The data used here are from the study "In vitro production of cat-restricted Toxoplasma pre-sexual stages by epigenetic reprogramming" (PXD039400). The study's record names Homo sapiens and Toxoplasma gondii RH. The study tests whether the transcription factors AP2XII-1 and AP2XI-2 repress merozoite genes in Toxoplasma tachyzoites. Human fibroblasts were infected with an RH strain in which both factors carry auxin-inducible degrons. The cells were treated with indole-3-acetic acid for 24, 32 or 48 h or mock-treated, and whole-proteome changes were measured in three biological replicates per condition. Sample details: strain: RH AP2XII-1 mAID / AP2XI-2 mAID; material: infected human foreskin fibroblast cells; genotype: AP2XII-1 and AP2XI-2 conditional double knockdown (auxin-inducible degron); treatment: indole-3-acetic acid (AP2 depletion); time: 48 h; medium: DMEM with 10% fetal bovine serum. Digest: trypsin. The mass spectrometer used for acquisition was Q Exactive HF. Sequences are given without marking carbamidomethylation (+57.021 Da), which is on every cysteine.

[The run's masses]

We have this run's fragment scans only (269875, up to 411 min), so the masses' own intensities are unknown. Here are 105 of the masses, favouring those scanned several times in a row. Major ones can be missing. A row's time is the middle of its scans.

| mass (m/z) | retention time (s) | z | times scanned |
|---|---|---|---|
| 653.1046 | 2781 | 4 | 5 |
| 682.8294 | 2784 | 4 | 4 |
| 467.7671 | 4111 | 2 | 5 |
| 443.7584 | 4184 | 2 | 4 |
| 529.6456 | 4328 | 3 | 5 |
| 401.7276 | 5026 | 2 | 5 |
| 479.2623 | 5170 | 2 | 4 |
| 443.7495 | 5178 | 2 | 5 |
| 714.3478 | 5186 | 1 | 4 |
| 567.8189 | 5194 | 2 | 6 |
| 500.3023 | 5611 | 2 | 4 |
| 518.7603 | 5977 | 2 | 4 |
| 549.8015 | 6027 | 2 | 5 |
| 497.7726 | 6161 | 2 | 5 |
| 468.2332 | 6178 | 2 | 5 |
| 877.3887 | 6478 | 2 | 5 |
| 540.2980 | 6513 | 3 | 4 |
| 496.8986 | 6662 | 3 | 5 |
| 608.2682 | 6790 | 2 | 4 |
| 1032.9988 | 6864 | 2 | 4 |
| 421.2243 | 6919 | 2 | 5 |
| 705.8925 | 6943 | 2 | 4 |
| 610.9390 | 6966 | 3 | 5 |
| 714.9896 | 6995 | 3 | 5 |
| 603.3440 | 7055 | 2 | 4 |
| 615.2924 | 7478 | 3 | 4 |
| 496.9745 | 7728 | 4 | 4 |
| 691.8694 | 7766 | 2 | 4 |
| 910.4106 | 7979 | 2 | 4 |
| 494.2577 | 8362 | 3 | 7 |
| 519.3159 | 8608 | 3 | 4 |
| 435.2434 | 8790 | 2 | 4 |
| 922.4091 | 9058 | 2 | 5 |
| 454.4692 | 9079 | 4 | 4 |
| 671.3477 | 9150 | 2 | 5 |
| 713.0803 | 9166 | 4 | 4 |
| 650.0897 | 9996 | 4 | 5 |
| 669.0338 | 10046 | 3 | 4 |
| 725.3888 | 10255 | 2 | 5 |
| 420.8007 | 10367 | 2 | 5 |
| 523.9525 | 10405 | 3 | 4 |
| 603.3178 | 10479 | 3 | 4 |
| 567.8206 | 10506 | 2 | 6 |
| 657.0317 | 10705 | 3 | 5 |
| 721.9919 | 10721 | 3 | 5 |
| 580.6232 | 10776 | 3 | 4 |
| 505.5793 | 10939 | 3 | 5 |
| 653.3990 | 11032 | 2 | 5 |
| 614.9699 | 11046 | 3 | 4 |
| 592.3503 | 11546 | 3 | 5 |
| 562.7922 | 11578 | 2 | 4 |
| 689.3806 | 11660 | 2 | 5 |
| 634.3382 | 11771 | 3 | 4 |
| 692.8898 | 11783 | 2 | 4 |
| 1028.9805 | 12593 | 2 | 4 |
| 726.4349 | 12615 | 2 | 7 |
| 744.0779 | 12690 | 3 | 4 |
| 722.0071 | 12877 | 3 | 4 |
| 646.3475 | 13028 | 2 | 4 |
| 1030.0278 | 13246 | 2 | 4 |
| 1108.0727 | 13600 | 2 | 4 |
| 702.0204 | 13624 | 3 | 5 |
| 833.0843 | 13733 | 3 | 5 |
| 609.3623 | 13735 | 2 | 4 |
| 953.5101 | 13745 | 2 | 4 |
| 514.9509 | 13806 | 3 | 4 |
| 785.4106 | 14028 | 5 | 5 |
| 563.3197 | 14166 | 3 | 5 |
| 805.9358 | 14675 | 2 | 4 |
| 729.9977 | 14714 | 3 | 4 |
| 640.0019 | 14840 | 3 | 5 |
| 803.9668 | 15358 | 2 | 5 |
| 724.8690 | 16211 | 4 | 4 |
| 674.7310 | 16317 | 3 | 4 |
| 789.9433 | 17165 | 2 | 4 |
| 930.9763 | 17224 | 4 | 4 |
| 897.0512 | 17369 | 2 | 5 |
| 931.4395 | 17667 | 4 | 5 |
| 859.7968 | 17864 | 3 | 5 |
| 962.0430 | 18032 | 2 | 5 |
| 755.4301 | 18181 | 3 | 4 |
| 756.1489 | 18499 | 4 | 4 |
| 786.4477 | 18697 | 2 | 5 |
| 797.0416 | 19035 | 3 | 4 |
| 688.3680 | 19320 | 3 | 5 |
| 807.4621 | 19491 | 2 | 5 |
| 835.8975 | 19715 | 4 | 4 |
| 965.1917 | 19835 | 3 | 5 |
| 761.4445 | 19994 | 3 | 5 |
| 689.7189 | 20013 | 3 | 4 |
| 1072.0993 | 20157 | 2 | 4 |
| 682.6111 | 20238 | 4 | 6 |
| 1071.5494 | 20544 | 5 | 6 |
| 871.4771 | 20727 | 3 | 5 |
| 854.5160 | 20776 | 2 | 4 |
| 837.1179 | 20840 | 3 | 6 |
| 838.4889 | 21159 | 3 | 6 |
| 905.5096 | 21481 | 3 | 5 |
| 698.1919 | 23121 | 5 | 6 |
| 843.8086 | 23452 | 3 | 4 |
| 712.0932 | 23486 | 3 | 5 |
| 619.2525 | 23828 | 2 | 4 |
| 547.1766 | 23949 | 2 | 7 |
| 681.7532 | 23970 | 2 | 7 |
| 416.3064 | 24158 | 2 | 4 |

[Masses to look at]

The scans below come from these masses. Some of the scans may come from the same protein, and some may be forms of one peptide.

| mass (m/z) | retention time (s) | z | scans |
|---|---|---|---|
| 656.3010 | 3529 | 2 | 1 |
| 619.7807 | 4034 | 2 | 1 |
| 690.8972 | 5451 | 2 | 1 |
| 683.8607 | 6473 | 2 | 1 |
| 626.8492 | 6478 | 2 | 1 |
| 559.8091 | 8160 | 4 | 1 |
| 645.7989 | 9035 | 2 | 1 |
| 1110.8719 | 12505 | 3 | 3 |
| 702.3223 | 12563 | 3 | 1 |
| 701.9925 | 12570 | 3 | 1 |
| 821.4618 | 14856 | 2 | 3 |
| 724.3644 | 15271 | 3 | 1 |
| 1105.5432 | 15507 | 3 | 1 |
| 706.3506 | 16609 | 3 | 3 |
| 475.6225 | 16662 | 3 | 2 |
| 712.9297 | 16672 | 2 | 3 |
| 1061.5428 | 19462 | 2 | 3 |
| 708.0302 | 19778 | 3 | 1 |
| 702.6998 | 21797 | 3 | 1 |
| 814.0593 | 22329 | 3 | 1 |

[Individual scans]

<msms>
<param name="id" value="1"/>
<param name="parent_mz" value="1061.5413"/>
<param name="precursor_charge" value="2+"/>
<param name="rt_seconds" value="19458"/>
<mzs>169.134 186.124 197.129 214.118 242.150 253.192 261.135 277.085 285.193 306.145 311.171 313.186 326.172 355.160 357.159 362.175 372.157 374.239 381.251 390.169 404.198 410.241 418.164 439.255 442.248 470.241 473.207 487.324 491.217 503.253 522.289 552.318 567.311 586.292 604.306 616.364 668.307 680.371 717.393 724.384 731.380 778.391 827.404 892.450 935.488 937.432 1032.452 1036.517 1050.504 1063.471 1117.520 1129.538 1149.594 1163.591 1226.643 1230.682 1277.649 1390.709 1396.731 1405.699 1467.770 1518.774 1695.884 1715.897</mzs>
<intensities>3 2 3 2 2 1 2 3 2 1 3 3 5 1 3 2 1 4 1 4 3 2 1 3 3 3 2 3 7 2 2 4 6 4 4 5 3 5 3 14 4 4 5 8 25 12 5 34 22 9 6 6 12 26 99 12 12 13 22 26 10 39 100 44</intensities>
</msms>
Assignments: 374.239: y(4) | 487.324: y(5) | 616.364: y(6) | 731.380: y(7) | 935.488: y(9) | 1050.504: y(10) | 1163.591: y(11) | 1405.699: y(13) | 1518.774: y(14) | 362.175: b(3) | 491.217: b(4) | 604.306: b(5) | 717.393: b(6) | 197.129: b(2)-H2O | 473.207: b(4)-H2O | 586.292: b(5)-H2O | 242.150: int LGA | 372.157: int LM(+15.99)E-H2O | 390.169: int LM(+15.99)E | 503.253: int LM(+15.99)EL
Call: TLM(+15.99)ELLNQLDGFDELGAVK
ID confidence: 99%
Runners-up: -
From: 26S proteasome regulatory ATPase subunit,putative (BN1205_068990, B9PN40, Toxoplasma gondii)

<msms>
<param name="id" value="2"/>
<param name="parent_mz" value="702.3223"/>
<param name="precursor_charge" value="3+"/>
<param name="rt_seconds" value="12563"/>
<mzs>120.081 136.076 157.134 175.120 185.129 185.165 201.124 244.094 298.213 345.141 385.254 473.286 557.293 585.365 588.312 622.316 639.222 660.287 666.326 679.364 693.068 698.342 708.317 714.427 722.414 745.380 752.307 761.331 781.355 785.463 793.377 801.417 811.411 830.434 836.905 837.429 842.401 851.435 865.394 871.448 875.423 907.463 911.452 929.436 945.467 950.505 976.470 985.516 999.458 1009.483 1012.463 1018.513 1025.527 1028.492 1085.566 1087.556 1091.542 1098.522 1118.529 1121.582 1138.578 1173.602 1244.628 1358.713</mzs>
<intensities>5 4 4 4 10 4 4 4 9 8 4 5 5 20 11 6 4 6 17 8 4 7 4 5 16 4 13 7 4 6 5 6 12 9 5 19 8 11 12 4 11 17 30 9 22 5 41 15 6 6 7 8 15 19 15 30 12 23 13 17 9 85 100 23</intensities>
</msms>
Assignments: 175.120: y(1) | 473.286: y(5) | 588.312: y(6) | 830.434: y(8) | 945.467: y(9) | 639.222: b(5) | 752.307: b(6) | 865.394: b(7) | 1012.463: b(8) | 120.081: F immonium
Call: DHEPCIIFM(+15.99)DEIDAIGGR at M+1
ID confidence: 90%
Runners-up: -
From: 26S proteasome regulatory ATPase subunit,putative (BN1205_068990, B9PN40, Toxoplasma gondii)

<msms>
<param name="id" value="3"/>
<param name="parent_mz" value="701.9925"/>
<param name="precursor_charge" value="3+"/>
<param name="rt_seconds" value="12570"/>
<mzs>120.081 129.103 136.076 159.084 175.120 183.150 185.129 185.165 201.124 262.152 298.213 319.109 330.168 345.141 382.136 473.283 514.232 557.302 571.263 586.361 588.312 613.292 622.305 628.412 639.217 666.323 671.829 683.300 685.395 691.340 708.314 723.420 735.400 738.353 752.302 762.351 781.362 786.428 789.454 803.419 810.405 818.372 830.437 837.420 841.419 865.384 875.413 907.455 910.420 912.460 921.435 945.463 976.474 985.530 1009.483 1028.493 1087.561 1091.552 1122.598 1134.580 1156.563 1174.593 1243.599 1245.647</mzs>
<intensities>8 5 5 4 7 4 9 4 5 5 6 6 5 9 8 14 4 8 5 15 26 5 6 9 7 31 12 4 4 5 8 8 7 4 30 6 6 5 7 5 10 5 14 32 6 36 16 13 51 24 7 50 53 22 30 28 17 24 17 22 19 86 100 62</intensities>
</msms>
Assignments: 175.120: y(1) | 473.283: y(5) | 588.312: y(6) | 830.437: y(8) | 945.463: y(9) | 382.136: b(3) | 639.217: b(5) | 752.302: b(6) | 865.384: b(7) | 120.081: F immonium
Call: DHEPCIIFM(+15.99)DEIDAIGGR
ID confidence: 99%
Runners-up: -
From: 26S proteasome regulatory ATPase subunit,putative (BN1205_068990, B9PN40, Toxoplasma gondii)

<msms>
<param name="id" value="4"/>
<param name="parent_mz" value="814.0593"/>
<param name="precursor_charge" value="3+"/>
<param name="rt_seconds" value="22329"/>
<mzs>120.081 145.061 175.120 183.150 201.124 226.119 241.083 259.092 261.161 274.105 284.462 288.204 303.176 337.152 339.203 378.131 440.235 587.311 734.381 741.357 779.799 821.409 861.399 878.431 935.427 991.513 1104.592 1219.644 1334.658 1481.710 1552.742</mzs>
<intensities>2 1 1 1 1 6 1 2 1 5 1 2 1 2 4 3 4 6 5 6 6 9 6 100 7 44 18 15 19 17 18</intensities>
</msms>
Assignments: 175.120: y(1) | 303.176: y(2) | 440.235: y(3) | 587.311: y(4) | 734.381: y(5) | 821.409: y(6) | 878.431: y(7) | 991.513: y(8) | 1104.592: y(9) | 1219.644: y(10) | 1334.658: y(11) | 1481.710: y(12) | 741.357: y(12) 2+ | 1552.742: y(13) | 145.061: b(2) | 274.105: b(3) | 861.399: y(7)-NH3 | 226.119: int PQ | 241.083: int EE-H2O | 259.092: int EE | 261.161: int IF | 339.203: int PQI | 378.131: int FDD | 120.081: F immonium
Call: SGEEPQIFAFDDLLGSFFHQR
ID confidence: 99%
Runners-up: -
From: Uncharacterized protein (BN1205_000140, V5BD02, Toxoplasma gondii)

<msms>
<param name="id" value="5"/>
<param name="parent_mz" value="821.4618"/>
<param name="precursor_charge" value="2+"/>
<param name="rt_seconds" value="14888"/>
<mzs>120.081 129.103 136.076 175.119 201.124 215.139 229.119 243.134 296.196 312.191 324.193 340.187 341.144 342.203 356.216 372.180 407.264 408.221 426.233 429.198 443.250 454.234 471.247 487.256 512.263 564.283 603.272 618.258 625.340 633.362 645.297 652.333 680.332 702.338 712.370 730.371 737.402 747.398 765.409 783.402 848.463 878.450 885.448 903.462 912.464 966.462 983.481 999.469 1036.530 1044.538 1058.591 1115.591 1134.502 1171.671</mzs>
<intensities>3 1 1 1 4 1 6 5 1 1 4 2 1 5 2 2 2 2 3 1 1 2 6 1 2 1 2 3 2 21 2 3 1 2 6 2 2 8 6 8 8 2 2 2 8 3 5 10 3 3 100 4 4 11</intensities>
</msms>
Assignments: 407.264: y(3) | 633.362: y(5) | 747.398: y(6) | 848.463: y(7) | 1058.591: y(9) | 1171.671: y(10) | 229.119: b(2) | 342.203: b(3) | 471.247: b(4) | 129.103: y(1)-H2O | 730.371: y(6)-NH3 | 324.193: b(3)-H2O | 201.124: a(2) | 443.250: a(4) | 215.139: int LT | 243.134: int IE | 312.191: int PLT | 340.187: int ELP | 341.144: int NPE | 356.216: int IEL | 426.233: int PLTN | 487.256: int PELF | 652.333: int PLTNPE | 120.081: F immonium
Call: EVIELPLTNPELFK
ID confidence: 99%
Runners-up: -
From: 26S proteasome regulatory ATPase subunit,putative (BN1205_068990, B9PN40, Toxoplasma gondii)

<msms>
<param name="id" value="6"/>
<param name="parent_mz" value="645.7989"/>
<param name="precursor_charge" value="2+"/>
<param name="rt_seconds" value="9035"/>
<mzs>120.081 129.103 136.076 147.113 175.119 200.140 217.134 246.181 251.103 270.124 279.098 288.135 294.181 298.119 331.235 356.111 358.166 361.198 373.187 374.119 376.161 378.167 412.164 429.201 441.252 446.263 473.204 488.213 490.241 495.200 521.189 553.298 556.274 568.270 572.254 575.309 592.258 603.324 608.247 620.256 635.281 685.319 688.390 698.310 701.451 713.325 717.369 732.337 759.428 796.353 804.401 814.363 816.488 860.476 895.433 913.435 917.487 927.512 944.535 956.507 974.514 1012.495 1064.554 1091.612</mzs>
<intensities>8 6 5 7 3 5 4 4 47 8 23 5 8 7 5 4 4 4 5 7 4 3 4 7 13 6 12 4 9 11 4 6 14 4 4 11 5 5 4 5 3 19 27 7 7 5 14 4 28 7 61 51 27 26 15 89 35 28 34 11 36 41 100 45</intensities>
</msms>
Assignments: 147.113: y(1) | 294.181: y(2) | 441.252: y(3) | 556.274: y(4) | 685.319: y(5) | 814.363: y(6) | 913.435: y(7) | 1012.495: y(8) | 279.098: b(2) | 378.167: b(3) | 129.103: y(1)-H2O | 796.353: y(6)-H2O | 251.103: a(2) | 356.111: int EED-H2O | 374.119: int EED | 521.189: int EEDF | 120.081: F immonium | 136.076: Y immonium
Call: DYVVEEDFFK
ID confidence: 99%
Runners-up: -
From: 26S proteasome regulatory ATPase subunit,putative (BN1205_068990, B9PN40, Toxoplasma gondii)
Another precursor seems to contribute: EWNTALEDALK (2+, m/z 645.32): 331.235: y(3) | 446.263: y(4) | 688.390: y(6) | 759.428: y(7) | 860.476: y(8) | 974.514: y(9)

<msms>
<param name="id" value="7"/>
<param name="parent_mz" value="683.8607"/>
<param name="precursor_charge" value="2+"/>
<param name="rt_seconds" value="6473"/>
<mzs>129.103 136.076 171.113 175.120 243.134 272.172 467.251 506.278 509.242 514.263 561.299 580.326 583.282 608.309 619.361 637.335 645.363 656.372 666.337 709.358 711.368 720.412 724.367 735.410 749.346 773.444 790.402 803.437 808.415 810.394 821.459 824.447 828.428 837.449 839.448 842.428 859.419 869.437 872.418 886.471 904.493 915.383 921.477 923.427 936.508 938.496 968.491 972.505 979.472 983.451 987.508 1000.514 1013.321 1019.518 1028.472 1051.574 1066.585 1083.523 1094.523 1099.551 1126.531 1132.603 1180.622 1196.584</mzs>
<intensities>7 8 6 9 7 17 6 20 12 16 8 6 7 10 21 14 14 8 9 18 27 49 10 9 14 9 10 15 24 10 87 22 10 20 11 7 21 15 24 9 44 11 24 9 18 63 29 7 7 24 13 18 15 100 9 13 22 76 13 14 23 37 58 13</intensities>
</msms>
Assignments: 175.120: y(1) | 506.278: y(4) | 619.361: y(5) | 720.412: y(6) | 821.459: y(7) | 968.491: y(8) | 1083.523: y(9) | 171.113: b(2) | 803.437: y(7)-H2O | 904.493: y(8)-CH4SO | 1019.518: y(9)-CH4SO | 1132.603: y(10)-CH4SO
Call: VALDM(+15.99)TTLTVMR
ID confidence: 99%
Runners-up: -
From: 26S proteasome regulatory ATPase subunit,putative (BN1205_068990, B9PN40, Toxoplasma gondii)
Another precursor seems to contribute: KKPNLEELNIYTVTM(+15.99)NK (3+, m/z 684.37): 509.242: y(4) | 608.309: y(5) | 709.358: y(6) | 872.418: y(7) | 1099.551: y(9)

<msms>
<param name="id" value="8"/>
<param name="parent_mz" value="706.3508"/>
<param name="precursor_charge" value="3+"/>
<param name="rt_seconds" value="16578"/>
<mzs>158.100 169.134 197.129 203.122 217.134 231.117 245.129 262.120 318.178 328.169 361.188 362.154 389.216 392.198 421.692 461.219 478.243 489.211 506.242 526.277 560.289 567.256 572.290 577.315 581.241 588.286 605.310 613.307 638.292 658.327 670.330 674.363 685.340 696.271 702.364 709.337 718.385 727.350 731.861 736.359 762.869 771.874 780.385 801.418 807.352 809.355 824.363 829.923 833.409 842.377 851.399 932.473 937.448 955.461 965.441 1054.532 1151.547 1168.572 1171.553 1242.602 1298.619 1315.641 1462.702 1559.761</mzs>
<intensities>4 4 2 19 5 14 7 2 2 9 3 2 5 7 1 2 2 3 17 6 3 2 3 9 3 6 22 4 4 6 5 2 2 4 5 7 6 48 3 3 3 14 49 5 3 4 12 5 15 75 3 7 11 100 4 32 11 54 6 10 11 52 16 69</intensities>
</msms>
Assignments: 318.178: y(3) | 389.216: y(4) | 526.277: y(5) | 613.307: y(6) | 670.330: y(7) | 727.350: y(8) | 231.117: b(2) | 362.154: b(3) | 709.337: y(8)-H2O | 824.363: y(9)-NH3 | 937.448: y(10)-NH3 | 203.122: a(2)
Call: MVMPVPFFNVINGGSHAGNK at M+1
ID confidence: 90%
Runners-up: -
From: Enolase 2 (ENO2, Q9BPL7, Toxoplasma gondii)

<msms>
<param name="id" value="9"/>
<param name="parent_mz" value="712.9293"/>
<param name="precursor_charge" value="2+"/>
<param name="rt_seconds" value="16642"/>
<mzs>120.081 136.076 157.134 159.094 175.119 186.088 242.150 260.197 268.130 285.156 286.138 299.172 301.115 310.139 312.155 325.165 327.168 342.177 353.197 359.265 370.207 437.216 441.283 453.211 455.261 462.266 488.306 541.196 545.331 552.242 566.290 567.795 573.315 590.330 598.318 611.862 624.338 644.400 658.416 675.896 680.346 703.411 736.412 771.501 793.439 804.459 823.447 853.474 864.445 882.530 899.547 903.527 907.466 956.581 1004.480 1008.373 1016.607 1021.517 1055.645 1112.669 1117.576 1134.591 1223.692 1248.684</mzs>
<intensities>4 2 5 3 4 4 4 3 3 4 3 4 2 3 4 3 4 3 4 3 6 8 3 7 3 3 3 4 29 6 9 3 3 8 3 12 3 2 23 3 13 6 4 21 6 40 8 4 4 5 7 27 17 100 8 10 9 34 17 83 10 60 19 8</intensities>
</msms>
Assignments: 260.197: y(2) | 359.265: y(3) | 488.306: y(4) | 545.331: y(5) | 658.416: y(6) | 771.501: y(7) | 899.547: y(8) | 956.581: y(9) | 1055.645: y(10) | 1112.669: y(11) | 370.207: b(4) | 882.530: y(8)-NH3 | 441.283: y(8)-H2O 2+ | 1223.692: y(12)-NH3 | 611.862: y(12)-H2O 2+ | 157.134: a(2) | 186.088: int QG | 242.150: int LQ | 268.130: int GEV-H2O | 285.156: int QGV | 286.138: int GEV | 299.172: int LQG | 342.177: int QGVG
Call: ALQGVGQLIGEVLK
ID confidence: 99%
Runners-up: -
From: 26S proteasome regulatory ATPase subunit,putative (BN1205_068990, B9PN40, Toxoplasma gondii)
Another precursor seems to contribute: DTLQEANDILNNLKDFDR (3+, m/z 712.02): 175.119: y(1) | 437.216: y(3) | 552.242: y(4) | 907.466: y(7) | 1134.591: y(9)

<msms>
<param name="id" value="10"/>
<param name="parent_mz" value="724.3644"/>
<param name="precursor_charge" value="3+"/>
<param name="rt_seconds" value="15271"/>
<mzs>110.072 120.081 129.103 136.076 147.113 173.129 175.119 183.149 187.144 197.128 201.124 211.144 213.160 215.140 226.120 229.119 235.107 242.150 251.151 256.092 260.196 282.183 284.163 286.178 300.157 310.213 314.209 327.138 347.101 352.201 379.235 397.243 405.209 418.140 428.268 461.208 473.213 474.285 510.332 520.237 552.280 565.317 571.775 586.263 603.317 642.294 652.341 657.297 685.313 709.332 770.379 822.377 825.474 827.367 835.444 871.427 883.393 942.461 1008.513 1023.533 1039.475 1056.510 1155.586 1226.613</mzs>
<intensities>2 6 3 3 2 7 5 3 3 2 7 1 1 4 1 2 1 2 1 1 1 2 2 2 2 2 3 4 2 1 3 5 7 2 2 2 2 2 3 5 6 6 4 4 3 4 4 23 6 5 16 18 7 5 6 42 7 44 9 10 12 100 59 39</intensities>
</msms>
Assignments: 175.119: y(1) | 405.209: y(3) | 520.237: y(4) | 657.297: y(5) | 770.379: y(6) | 871.427: y(7) | 942.461: y(8) | 1056.510: y(9) | 1155.586: y(10) | 1226.613: y(11) | 822.377: y(15) 2+ | 201.124: b(2) | 314.209: b(3) | 1039.475: y(9)-NH3 | 685.313: y(12)-NH3 2+ | 397.243: b(4)-H2O | 510.332: b(5)-H2O | 173.129: a(2) | 187.144: int LT-CO | 197.128: int LT-H2O | 215.140: int LT | 251.151: int LH | 286.178: int TLA | 347.101: int ADC | 352.201: int TLH | 418.140: int AADC | 110.072: H immonium
Call: SLLTLAADCAVNATLHDTER
ID confidence: 99%
Runners-up: -
From: Uncharacterized protein (BN1205_000140, V5BD02, Toxoplasma gondii)

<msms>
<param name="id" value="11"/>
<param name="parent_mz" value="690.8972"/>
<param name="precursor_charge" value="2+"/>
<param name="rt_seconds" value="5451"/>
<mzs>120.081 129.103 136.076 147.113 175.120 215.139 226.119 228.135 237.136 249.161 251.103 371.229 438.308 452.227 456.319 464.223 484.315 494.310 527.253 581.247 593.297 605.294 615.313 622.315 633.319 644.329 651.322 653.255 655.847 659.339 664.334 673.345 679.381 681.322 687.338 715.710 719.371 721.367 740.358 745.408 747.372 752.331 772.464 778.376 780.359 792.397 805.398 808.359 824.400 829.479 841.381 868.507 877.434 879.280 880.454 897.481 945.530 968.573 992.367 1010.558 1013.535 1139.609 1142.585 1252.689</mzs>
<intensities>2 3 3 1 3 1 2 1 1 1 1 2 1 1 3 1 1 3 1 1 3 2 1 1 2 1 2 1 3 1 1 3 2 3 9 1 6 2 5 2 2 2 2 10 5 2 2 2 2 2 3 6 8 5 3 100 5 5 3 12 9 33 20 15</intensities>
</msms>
Assignments: 175.120: y(1) | 687.338: y(6) | 897.481: y(8) | 1010.558: y(9) | 1139.609: y(10) | 1252.689: y(11) | 371.229: b(3) | 484.315: b(4) | 880.454: y(8)-NH3 | 456.319: a(4)
Call: KIEIPLPNETAR
ID confidence: 99%
Runners-up: -
From: 26S proteasome regulatory ATPase subunit,putative (BN1205_068990, B9PN40, Toxoplasma gondii)

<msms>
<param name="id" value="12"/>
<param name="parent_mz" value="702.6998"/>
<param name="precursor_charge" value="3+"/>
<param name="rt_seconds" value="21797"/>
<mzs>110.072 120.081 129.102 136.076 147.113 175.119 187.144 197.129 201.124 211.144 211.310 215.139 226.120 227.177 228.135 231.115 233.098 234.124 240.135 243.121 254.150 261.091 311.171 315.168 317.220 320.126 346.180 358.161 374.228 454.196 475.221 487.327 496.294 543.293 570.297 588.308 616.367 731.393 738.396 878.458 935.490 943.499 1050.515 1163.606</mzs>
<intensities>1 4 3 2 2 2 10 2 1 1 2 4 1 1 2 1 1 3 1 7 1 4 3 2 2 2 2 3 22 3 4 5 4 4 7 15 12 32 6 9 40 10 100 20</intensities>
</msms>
Compared with scan 1, this peptide measures about 15.99 Da lighter. The peaks in common include that scan's y(5), y(6), y(7), y(9), y(10) and y(11). Moved by the same mass: that scan's b(3) to 346.180, b(4) to 475.221, b(5) to 588.308.
Assignments: 147.113: y(1) | 317.220: y(3) | 487.327: y(5) | 616.367: y(6) | 731.393: y(7) | 878.458: y(8) | 935.490: y(9) | 1050.515: y(10) | 1163.606: y(11) | 215.139: b(2) | 346.180: b(3) | 475.221: b(4) | 588.308: b(5) | 943.499: b(8) | 129.102: y(1)-H2O | 197.129: b(2)-H2O | 570.297: b(5)-H2O | 187.144: a(2) | 227.177: int LL | 228.135: int LN | 233.098: int ME-CO | 261.091: int ME | 320.126: int DGF | 358.161: int DEL | 120.081: F immonium
Call: TLMELLNQLDGFDELGAVK
ID confidence: 99%
Runners-up: -
From: 26S proteasome regulatory ATPase subunit,putative (BN1205_068990, B9PN40, Toxoplasma gondii)

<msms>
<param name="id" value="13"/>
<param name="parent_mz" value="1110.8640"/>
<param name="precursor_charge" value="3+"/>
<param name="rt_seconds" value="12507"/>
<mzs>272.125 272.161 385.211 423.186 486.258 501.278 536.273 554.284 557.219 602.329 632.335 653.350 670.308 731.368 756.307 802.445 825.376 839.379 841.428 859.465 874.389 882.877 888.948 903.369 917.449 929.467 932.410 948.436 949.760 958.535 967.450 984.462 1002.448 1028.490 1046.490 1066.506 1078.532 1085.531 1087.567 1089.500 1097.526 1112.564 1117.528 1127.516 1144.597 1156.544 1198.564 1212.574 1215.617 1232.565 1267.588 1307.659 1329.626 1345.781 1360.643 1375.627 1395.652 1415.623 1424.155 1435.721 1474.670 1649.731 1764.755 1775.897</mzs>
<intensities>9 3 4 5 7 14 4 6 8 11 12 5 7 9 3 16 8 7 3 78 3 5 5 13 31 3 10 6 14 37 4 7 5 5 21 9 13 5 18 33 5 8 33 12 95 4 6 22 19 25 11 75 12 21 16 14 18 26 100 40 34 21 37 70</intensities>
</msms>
Assignments: 632.335: y(5) | 802.445: y(7) | 859.465: y(8) | 958.535: y(9) | 1087.567: y(10) | 1144.597: y(11) | 1307.659: y(12) | 1435.721: y(13) | 1775.897: y(17) | 554.284: b(5) | 653.350: b(6) | 423.186: b(4)-H2O | 536.273: b(5)-H2O
Call: EVDPLVFNM(+15.99)LHEDPGSVQYGEVGGLSEQIR
ID confidence: 85%
Runners-up: something unlisted, probability 15%
From: 26S proteasome regulatory ATPase subunit,putative (BN1205_068990, B9PN40, Toxoplasma gondii)

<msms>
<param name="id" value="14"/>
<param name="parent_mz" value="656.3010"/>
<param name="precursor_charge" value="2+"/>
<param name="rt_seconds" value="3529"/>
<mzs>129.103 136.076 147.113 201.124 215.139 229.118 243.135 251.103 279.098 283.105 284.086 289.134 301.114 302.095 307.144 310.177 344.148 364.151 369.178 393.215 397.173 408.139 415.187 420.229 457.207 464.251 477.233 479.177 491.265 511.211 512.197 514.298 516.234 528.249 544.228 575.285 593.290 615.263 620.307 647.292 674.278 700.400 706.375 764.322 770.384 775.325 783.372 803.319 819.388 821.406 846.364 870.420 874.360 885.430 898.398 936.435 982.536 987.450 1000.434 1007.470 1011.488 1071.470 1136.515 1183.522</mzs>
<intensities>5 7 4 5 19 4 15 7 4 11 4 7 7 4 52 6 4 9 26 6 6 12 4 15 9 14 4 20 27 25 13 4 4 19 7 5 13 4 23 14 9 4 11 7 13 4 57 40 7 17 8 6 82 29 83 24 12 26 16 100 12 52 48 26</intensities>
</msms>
Assignments: 147.113: y(1) | 307.144: y(2) | 420.229: y(3) | 491.265: y(4) | 620.307: y(5) | 783.372: y(6) | 898.398: y(7) | 1011.488: y(8) | 1183.522: y(10) | 301.114: b(3) | 129.103: y(1)-H2O | 289.134: y(2)-H2O | 283.105: b(3)-H2O | 284.086: b(3)-NH3 | 397.173: b(4)-NH3 | 511.211: b(5)-H2O | 512.197: b(5)-NH3 | 674.278: b(6)-H2O | 803.319: b(7)-H2O | 874.360: b(8)-H2O | 987.450: b(9)-H2O | 647.292: prec-H2O 2+ | 201.124: int DI-CO | 229.118: int DI | 251.103: int DY-CO | 279.098: int DY | 344.148: int DID | 364.151: int YEA | 408.139: int DYE | 477.233: int YEAI | 479.177: int DYEA | 136.076: Y immonium
Call: QGDIDYEAICK
ID confidence: 99%
Runners-up: -
From: 26S proteasome regulatory ATPase subunit,putative (BN1205_068990, B9PN40, Toxoplasma gondii)

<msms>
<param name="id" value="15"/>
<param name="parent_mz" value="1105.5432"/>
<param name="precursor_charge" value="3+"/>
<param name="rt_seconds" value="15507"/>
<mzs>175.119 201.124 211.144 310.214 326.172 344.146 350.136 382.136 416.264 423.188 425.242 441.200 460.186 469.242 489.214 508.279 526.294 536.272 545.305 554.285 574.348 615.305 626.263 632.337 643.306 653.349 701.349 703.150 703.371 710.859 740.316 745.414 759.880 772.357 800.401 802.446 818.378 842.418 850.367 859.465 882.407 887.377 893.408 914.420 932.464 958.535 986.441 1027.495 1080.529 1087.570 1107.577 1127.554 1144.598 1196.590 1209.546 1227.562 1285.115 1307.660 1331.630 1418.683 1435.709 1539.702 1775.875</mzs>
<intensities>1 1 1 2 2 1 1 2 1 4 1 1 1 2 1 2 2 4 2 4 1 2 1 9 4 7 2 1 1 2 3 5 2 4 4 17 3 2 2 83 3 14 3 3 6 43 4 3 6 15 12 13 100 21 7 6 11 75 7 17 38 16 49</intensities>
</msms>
Compared with scan 13, this peptide measures about 15.96 Da lighter. Recurring here: that scan's y(7), y(8), y(9), y(10), y(11), y(12), y(13) and y(17).
Assignments: 175.119: y(1) | 416.264: y(3) | 545.305: y(4) | 632.337: y(5) | 745.414: y(6) | 802.446: y(7) | 859.465: y(8) | 958.535: y(9) | 1087.570: y(10) | 1144.598: y(11) | 1307.660: y(12) | 1435.709: y(13) | 1775.875: y(17) | 1331.630: y(24) 2+ | 344.146: b(3) | 441.200: b(4) | 554.285: b(5) | 653.349: b(6) | 1539.702: b(13) | 615.305: y(5)-NH3 | 1127.554: y(11)-NH3 | 1418.683: y(13)-NH3 | 423.188: b(4)-H2O | 536.272: b(5)-H2O | 1027.495: b(9)-H2O | 882.407: b(16)-NH3 2+ | 201.124: a(2) | 211.144: int PL | 310.214: int PLV | 326.172: int DPL | 350.136: int YGE | 382.136: int HED | 425.242: int VDPL | 469.242: int PGSVQ
Call: EVDPLVFNMLHEDPGSVQYGEVGGLSEQIR
ID confidence: 99%
Runners-up: -
From: 26S proteasome regulatory ATPase subunit,putative (BN1205_068990, B9PN40, Toxoplasma gondii)

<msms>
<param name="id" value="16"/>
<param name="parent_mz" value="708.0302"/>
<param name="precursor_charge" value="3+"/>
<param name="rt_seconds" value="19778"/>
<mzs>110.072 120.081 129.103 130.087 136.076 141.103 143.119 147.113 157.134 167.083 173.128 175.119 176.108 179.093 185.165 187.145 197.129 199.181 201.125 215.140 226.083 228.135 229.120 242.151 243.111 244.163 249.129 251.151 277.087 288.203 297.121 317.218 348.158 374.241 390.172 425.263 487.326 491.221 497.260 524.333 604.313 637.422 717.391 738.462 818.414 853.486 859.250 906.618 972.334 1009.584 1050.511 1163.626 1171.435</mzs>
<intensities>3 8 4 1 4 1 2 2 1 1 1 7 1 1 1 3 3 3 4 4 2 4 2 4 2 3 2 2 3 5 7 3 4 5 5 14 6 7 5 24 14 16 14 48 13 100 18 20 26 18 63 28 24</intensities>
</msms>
Same neutral mass as scan 1, at another charge, but 5 min later. The peaks in common include scan 1's b(4), b(6), y(4), y(5) and y(10).
Assignments: 147.113: y(1) | 317.218: y(3) | 374.241: y(4) | 487.326: y(5) | 244.163: y(5) 2+ | 1050.511: y(10) | 215.140: b(2) | 491.221: b(4) | 717.391: b(6) | 129.103: y(1)-H2O | 130.087: y(1)-NH3 | 197.129: b(2)-H2O | 187.145: a(2) | 228.135: int GAV | 242.151: int LGA | 390.172: int LM(+15.99)E | 120.081: F immonium
Call: TLM(+15.99)ELLNQLDGFDELGAVK
ID confidence: 90%
Runners-up: -
From: 26S proteasome regulatory ATPase subunit,putative (BN1205_068990, B9PN40, Toxoplasma gondii)

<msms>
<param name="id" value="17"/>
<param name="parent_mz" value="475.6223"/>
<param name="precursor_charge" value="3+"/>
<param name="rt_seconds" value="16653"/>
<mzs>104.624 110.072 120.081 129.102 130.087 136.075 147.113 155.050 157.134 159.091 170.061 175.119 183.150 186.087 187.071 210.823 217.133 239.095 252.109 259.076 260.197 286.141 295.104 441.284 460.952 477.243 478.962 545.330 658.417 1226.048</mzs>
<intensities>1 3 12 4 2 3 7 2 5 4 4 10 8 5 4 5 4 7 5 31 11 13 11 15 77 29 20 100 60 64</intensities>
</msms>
The same neutral mass as scan 9, in a different charge state and at about the same time. The peaks in common include that scan's y(2), y(5) and y(6).
Assignments: 147.113: y(1) | 260.197: y(2) | 545.330: y(5) | 658.417: y(6) | 129.102: y(1)-H2O | 130.087: y(1)-NH3 | 441.284: y(8)-H2O 2+ | 157.134: a(2) | 286.141: int GEV
Call: ALQGVGQLIGEVLK
ID confidence: 90%
Runners-up: -
From: 26S proteasome regulatory ATPase subunit,putative (BN1205_068990, B9PN40, Toxoplasma gondii)

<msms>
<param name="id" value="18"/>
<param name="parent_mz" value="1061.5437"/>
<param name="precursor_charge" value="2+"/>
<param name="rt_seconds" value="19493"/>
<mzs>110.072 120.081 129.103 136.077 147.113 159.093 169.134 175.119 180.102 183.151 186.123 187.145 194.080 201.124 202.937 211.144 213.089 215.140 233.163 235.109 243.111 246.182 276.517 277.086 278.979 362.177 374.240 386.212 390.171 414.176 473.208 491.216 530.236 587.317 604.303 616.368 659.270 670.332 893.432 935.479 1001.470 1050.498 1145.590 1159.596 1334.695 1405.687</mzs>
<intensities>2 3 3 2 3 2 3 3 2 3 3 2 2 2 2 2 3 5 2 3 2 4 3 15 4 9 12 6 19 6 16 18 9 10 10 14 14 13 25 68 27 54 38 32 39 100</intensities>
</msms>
Same neutral mass as scan 16, at another charge, but 5 min earlier. Shared peaks include that scan's b(2), b(4), y(1) and y(4).
Assignments: 147.113: y(1) | 246.182: y(2) | 374.240: y(4) | 616.368: y(6) | 935.479: y(9) | 1405.687: y(13) | 215.140: b(2) | 362.177: b(3) | 491.216: b(4) | 604.303: b(5) | 129.103: y(1)-H2O | 1145.590: y(11)-H2O | 473.208: b(4)-H2O | 187.145: a(2) | 243.111: int NQ | 277.086: int M(+15.99)E | 390.171: int LM(+15.99)E | 120.081: F immonium
Call: TLM(+15.99)ELLNQLDGFDELGAVK
ID confidence: 99%
Runners-up: -
From: 26S proteasome regulatory ATPase subunit,putative (BN1205_068990, B9PN40, Toxoplasma gondii)

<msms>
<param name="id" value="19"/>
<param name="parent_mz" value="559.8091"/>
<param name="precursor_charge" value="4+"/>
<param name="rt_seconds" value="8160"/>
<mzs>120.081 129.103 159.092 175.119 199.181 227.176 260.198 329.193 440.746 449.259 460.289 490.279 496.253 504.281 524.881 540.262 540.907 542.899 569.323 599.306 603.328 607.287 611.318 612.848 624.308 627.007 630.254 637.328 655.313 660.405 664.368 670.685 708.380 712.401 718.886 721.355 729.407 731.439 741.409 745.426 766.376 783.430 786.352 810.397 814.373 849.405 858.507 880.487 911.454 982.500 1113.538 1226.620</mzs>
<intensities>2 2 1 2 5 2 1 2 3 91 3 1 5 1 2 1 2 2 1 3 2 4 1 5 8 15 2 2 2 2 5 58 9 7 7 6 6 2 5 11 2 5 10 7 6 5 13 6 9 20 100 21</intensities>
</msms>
Assignments: 175.119: y(1) | 329.193: y(3) | 603.328: y(16) 3+ | 627.007: y(17) 3+ | 670.685: y(18) 3+ | 708.380: y(19) 3+ | 227.176: b(2) | 449.259: b(8) 2+ | 612.848: b(11) 2+ | 718.886: b(13) 2+ | 599.306: y(5)-NH3 | 712.401: y(6)-NH3 | 783.430: b(7)-NH3 | 440.746: b(8)-NH3 2+ | 199.181: a(2) | 569.323: int PALMR
Call: IIMATNRPDVLDPALMRPGR
ID confidence: 99%
Runners-up: -
From: 26S proteasome regulatory ATPase subunit,putative (BN1205_068990, B9PN40, Toxoplasma gondii)

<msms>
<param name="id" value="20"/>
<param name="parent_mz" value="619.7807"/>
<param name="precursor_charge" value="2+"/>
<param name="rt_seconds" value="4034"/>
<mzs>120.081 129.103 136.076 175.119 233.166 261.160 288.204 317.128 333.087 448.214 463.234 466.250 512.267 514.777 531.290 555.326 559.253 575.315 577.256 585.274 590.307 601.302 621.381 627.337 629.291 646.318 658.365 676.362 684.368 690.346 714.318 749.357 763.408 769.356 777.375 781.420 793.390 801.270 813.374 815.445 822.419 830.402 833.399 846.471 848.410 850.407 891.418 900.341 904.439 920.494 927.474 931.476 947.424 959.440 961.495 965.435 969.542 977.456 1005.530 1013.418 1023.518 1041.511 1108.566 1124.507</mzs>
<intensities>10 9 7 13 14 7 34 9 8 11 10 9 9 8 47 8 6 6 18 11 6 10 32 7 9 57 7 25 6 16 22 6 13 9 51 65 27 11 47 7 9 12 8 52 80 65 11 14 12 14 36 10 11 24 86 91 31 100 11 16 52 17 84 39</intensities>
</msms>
Assignments: 175.119: y(1) | 288.204: y(2) | 531.290: y(5) | 646.318: y(6) | 793.390: y(7) | 850.407: y(8) | 965.435: y(9) | 629.291: y(6)-NH3 | 947.424: y(9)-H2O | 333.087: int CDG | 120.081: F immonium
Call: LCDGFN(+0.98)GADLR
ID confidence: 99%
Runners-up: -
From: 26S proteasome regulatory ATPase subunit,putative (BN1205_068990, B9PN40, Toxoplasma gondii)

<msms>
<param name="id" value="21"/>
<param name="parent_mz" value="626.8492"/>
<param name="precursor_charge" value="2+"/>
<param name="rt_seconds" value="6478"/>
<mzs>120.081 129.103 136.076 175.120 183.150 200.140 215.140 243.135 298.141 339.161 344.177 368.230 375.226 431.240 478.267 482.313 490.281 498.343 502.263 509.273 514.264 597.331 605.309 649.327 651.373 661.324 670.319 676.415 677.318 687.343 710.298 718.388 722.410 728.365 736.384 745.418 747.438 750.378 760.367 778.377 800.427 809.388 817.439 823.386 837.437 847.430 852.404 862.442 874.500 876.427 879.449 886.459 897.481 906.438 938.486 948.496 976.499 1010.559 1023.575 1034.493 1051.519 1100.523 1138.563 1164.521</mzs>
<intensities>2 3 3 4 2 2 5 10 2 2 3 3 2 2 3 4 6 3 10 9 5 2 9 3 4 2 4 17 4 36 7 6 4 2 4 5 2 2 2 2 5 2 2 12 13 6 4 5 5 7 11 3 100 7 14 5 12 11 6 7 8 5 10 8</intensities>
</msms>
Against scan 11, this peptide measures about 128.10 Da lighter. Recurring here: scan 11's y(1), y(6), y(8) and y(9). Moved by the same mass: scan 11's b(3) to 243.135 (b(2) here).
Assignments: 175.120: y(1) | 687.343: y(6) | 344.177: y(6) 2+ | 800.427: y(7) | 897.481: y(8) | 1010.559: y(9) | 243.135: b(2) | 670.319: y(6)-NH3 | 215.140: a(2)
Call: IEIPLPNETAR
ID confidence: 99%
Runners-up: -
From: 26S proteasome regulatory ATPase subunit,putative (BN1205_068990, B9PN40, Toxoplasma gondii)
Another precursor seems to contribute: DSLTDAYLLDK (2+, m/z 627.32): 375.226: y(3) | 651.373: y(5) | 722.410: y(6) | 837.437: y(7) | 938.486: y(8)

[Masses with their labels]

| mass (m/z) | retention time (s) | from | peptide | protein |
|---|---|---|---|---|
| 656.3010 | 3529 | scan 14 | QGDIDYEAICK | 26S proteasome regulatory ATPase subunit,putative (B9PN40) |
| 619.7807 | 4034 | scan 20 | LCDGFN(+0.98)GADLR | 26S proteasome regulatory ATPase subunit,putative (B9PN40) |
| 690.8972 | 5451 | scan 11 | KIEIPLPNETAR | 26S proteasome regulatory ATPase subunit,putative (B9PN40) |
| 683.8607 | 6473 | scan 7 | VALDM(+15.99)TTLTVMR | 26S proteasome regulatory ATPase subunit,putative (B9PN40) |
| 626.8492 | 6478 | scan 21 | IEIPLPNETAR | 26S proteasome regulatory ATPase subunit,putative (B9PN40) |
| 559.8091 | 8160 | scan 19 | IIMATNRPDVLDPALMRPGR | 26S proteasome regulatory ATPase subunit,putative (B9PN40) |
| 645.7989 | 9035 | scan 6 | DYVVEEDFFK | 26S proteasome regulatory ATPase subunit,putative (B9PN40) |
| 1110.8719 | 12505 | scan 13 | EVDPLVFNM(+15.99)LHEDPGSVQYGEVGGLSEQIR | 26S proteasome regulatory ATPase subunit,putative (B9PN40) |
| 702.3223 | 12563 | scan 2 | DHEPCIIFM(+15.99)DEIDAIGGR at M+1 | 26S proteasome regulatory ATPase subunit,putative (B9PN40) |
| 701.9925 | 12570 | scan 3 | DHEPCIIFM(+15.99)DEIDAIGGR | 26S proteasome regulatory ATPase subunit,putative (B9PN40) |
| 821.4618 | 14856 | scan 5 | EVIELPLTNPELFK | 26S proteasome regulatory ATPase subunit,putative (B9PN40) |
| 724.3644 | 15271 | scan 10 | SLLTLAADCAVNATLHDTER | Uncharacterized protein (V5BD02) |
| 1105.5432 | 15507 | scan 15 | EVDPLVFNMLHEDPGSVQYGEVGGLSEQIR | 26S proteasome regulatory ATPase subunit,putative (B9PN40) |
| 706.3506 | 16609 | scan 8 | MVMPVPFFNVINGGSHAGNK at M+1 | ENO2 |
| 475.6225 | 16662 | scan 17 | ALQGVGQLIGEVLK | 26S proteasome regulatory ATPase subunit,putative (B9PN40) |
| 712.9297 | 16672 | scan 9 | ALQGVGQLIGEVLK | 26S proteasome regulatory ATPase subunit,putative (B9PN40) |
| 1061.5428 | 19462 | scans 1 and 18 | TLM(+15.99)ELLNQLDGFDELGAVK | 26S proteasome regulatory ATPase subunit,putative (B9PN40) |
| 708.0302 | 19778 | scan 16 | TLM(+15.99)ELLNQLDGFDELGAVK | 26S proteasome regulatory ATPase subunit,putative (B9PN40) |
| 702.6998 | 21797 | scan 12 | TLMELLNQLDGFDELGAVK | 26S proteasome regulatory ATPase subunit,putative (B9PN40) |
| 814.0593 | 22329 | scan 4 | SGEEPQIFAFDDLLGSFFHQR | Uncharacterized protein (V5BD02) |

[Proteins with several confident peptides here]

- Scans 1, 2, 3, 5, 6, 7, 9, 11, 12, 13, 14, 15, 16, 17, 18, 19, 20 and 21: 12 peptides of 26S proteasome regulatory ATPase subunit,putative (BN1205_068990, B9PN40, Toxoplasma gondii). These scans cover residues 59-72, 108-119, 124-153, 157-170, 234-251, 266-304, 308-319, 333-354 and 370-379 of its 398 residues.
- Scans 4 and 10: 2 peptides of Uncharacterized protein (BN1205_000140, V5BD02, Toxoplasma gondii). These scans cover residues 61-80 and 164-184 of its 216 residues.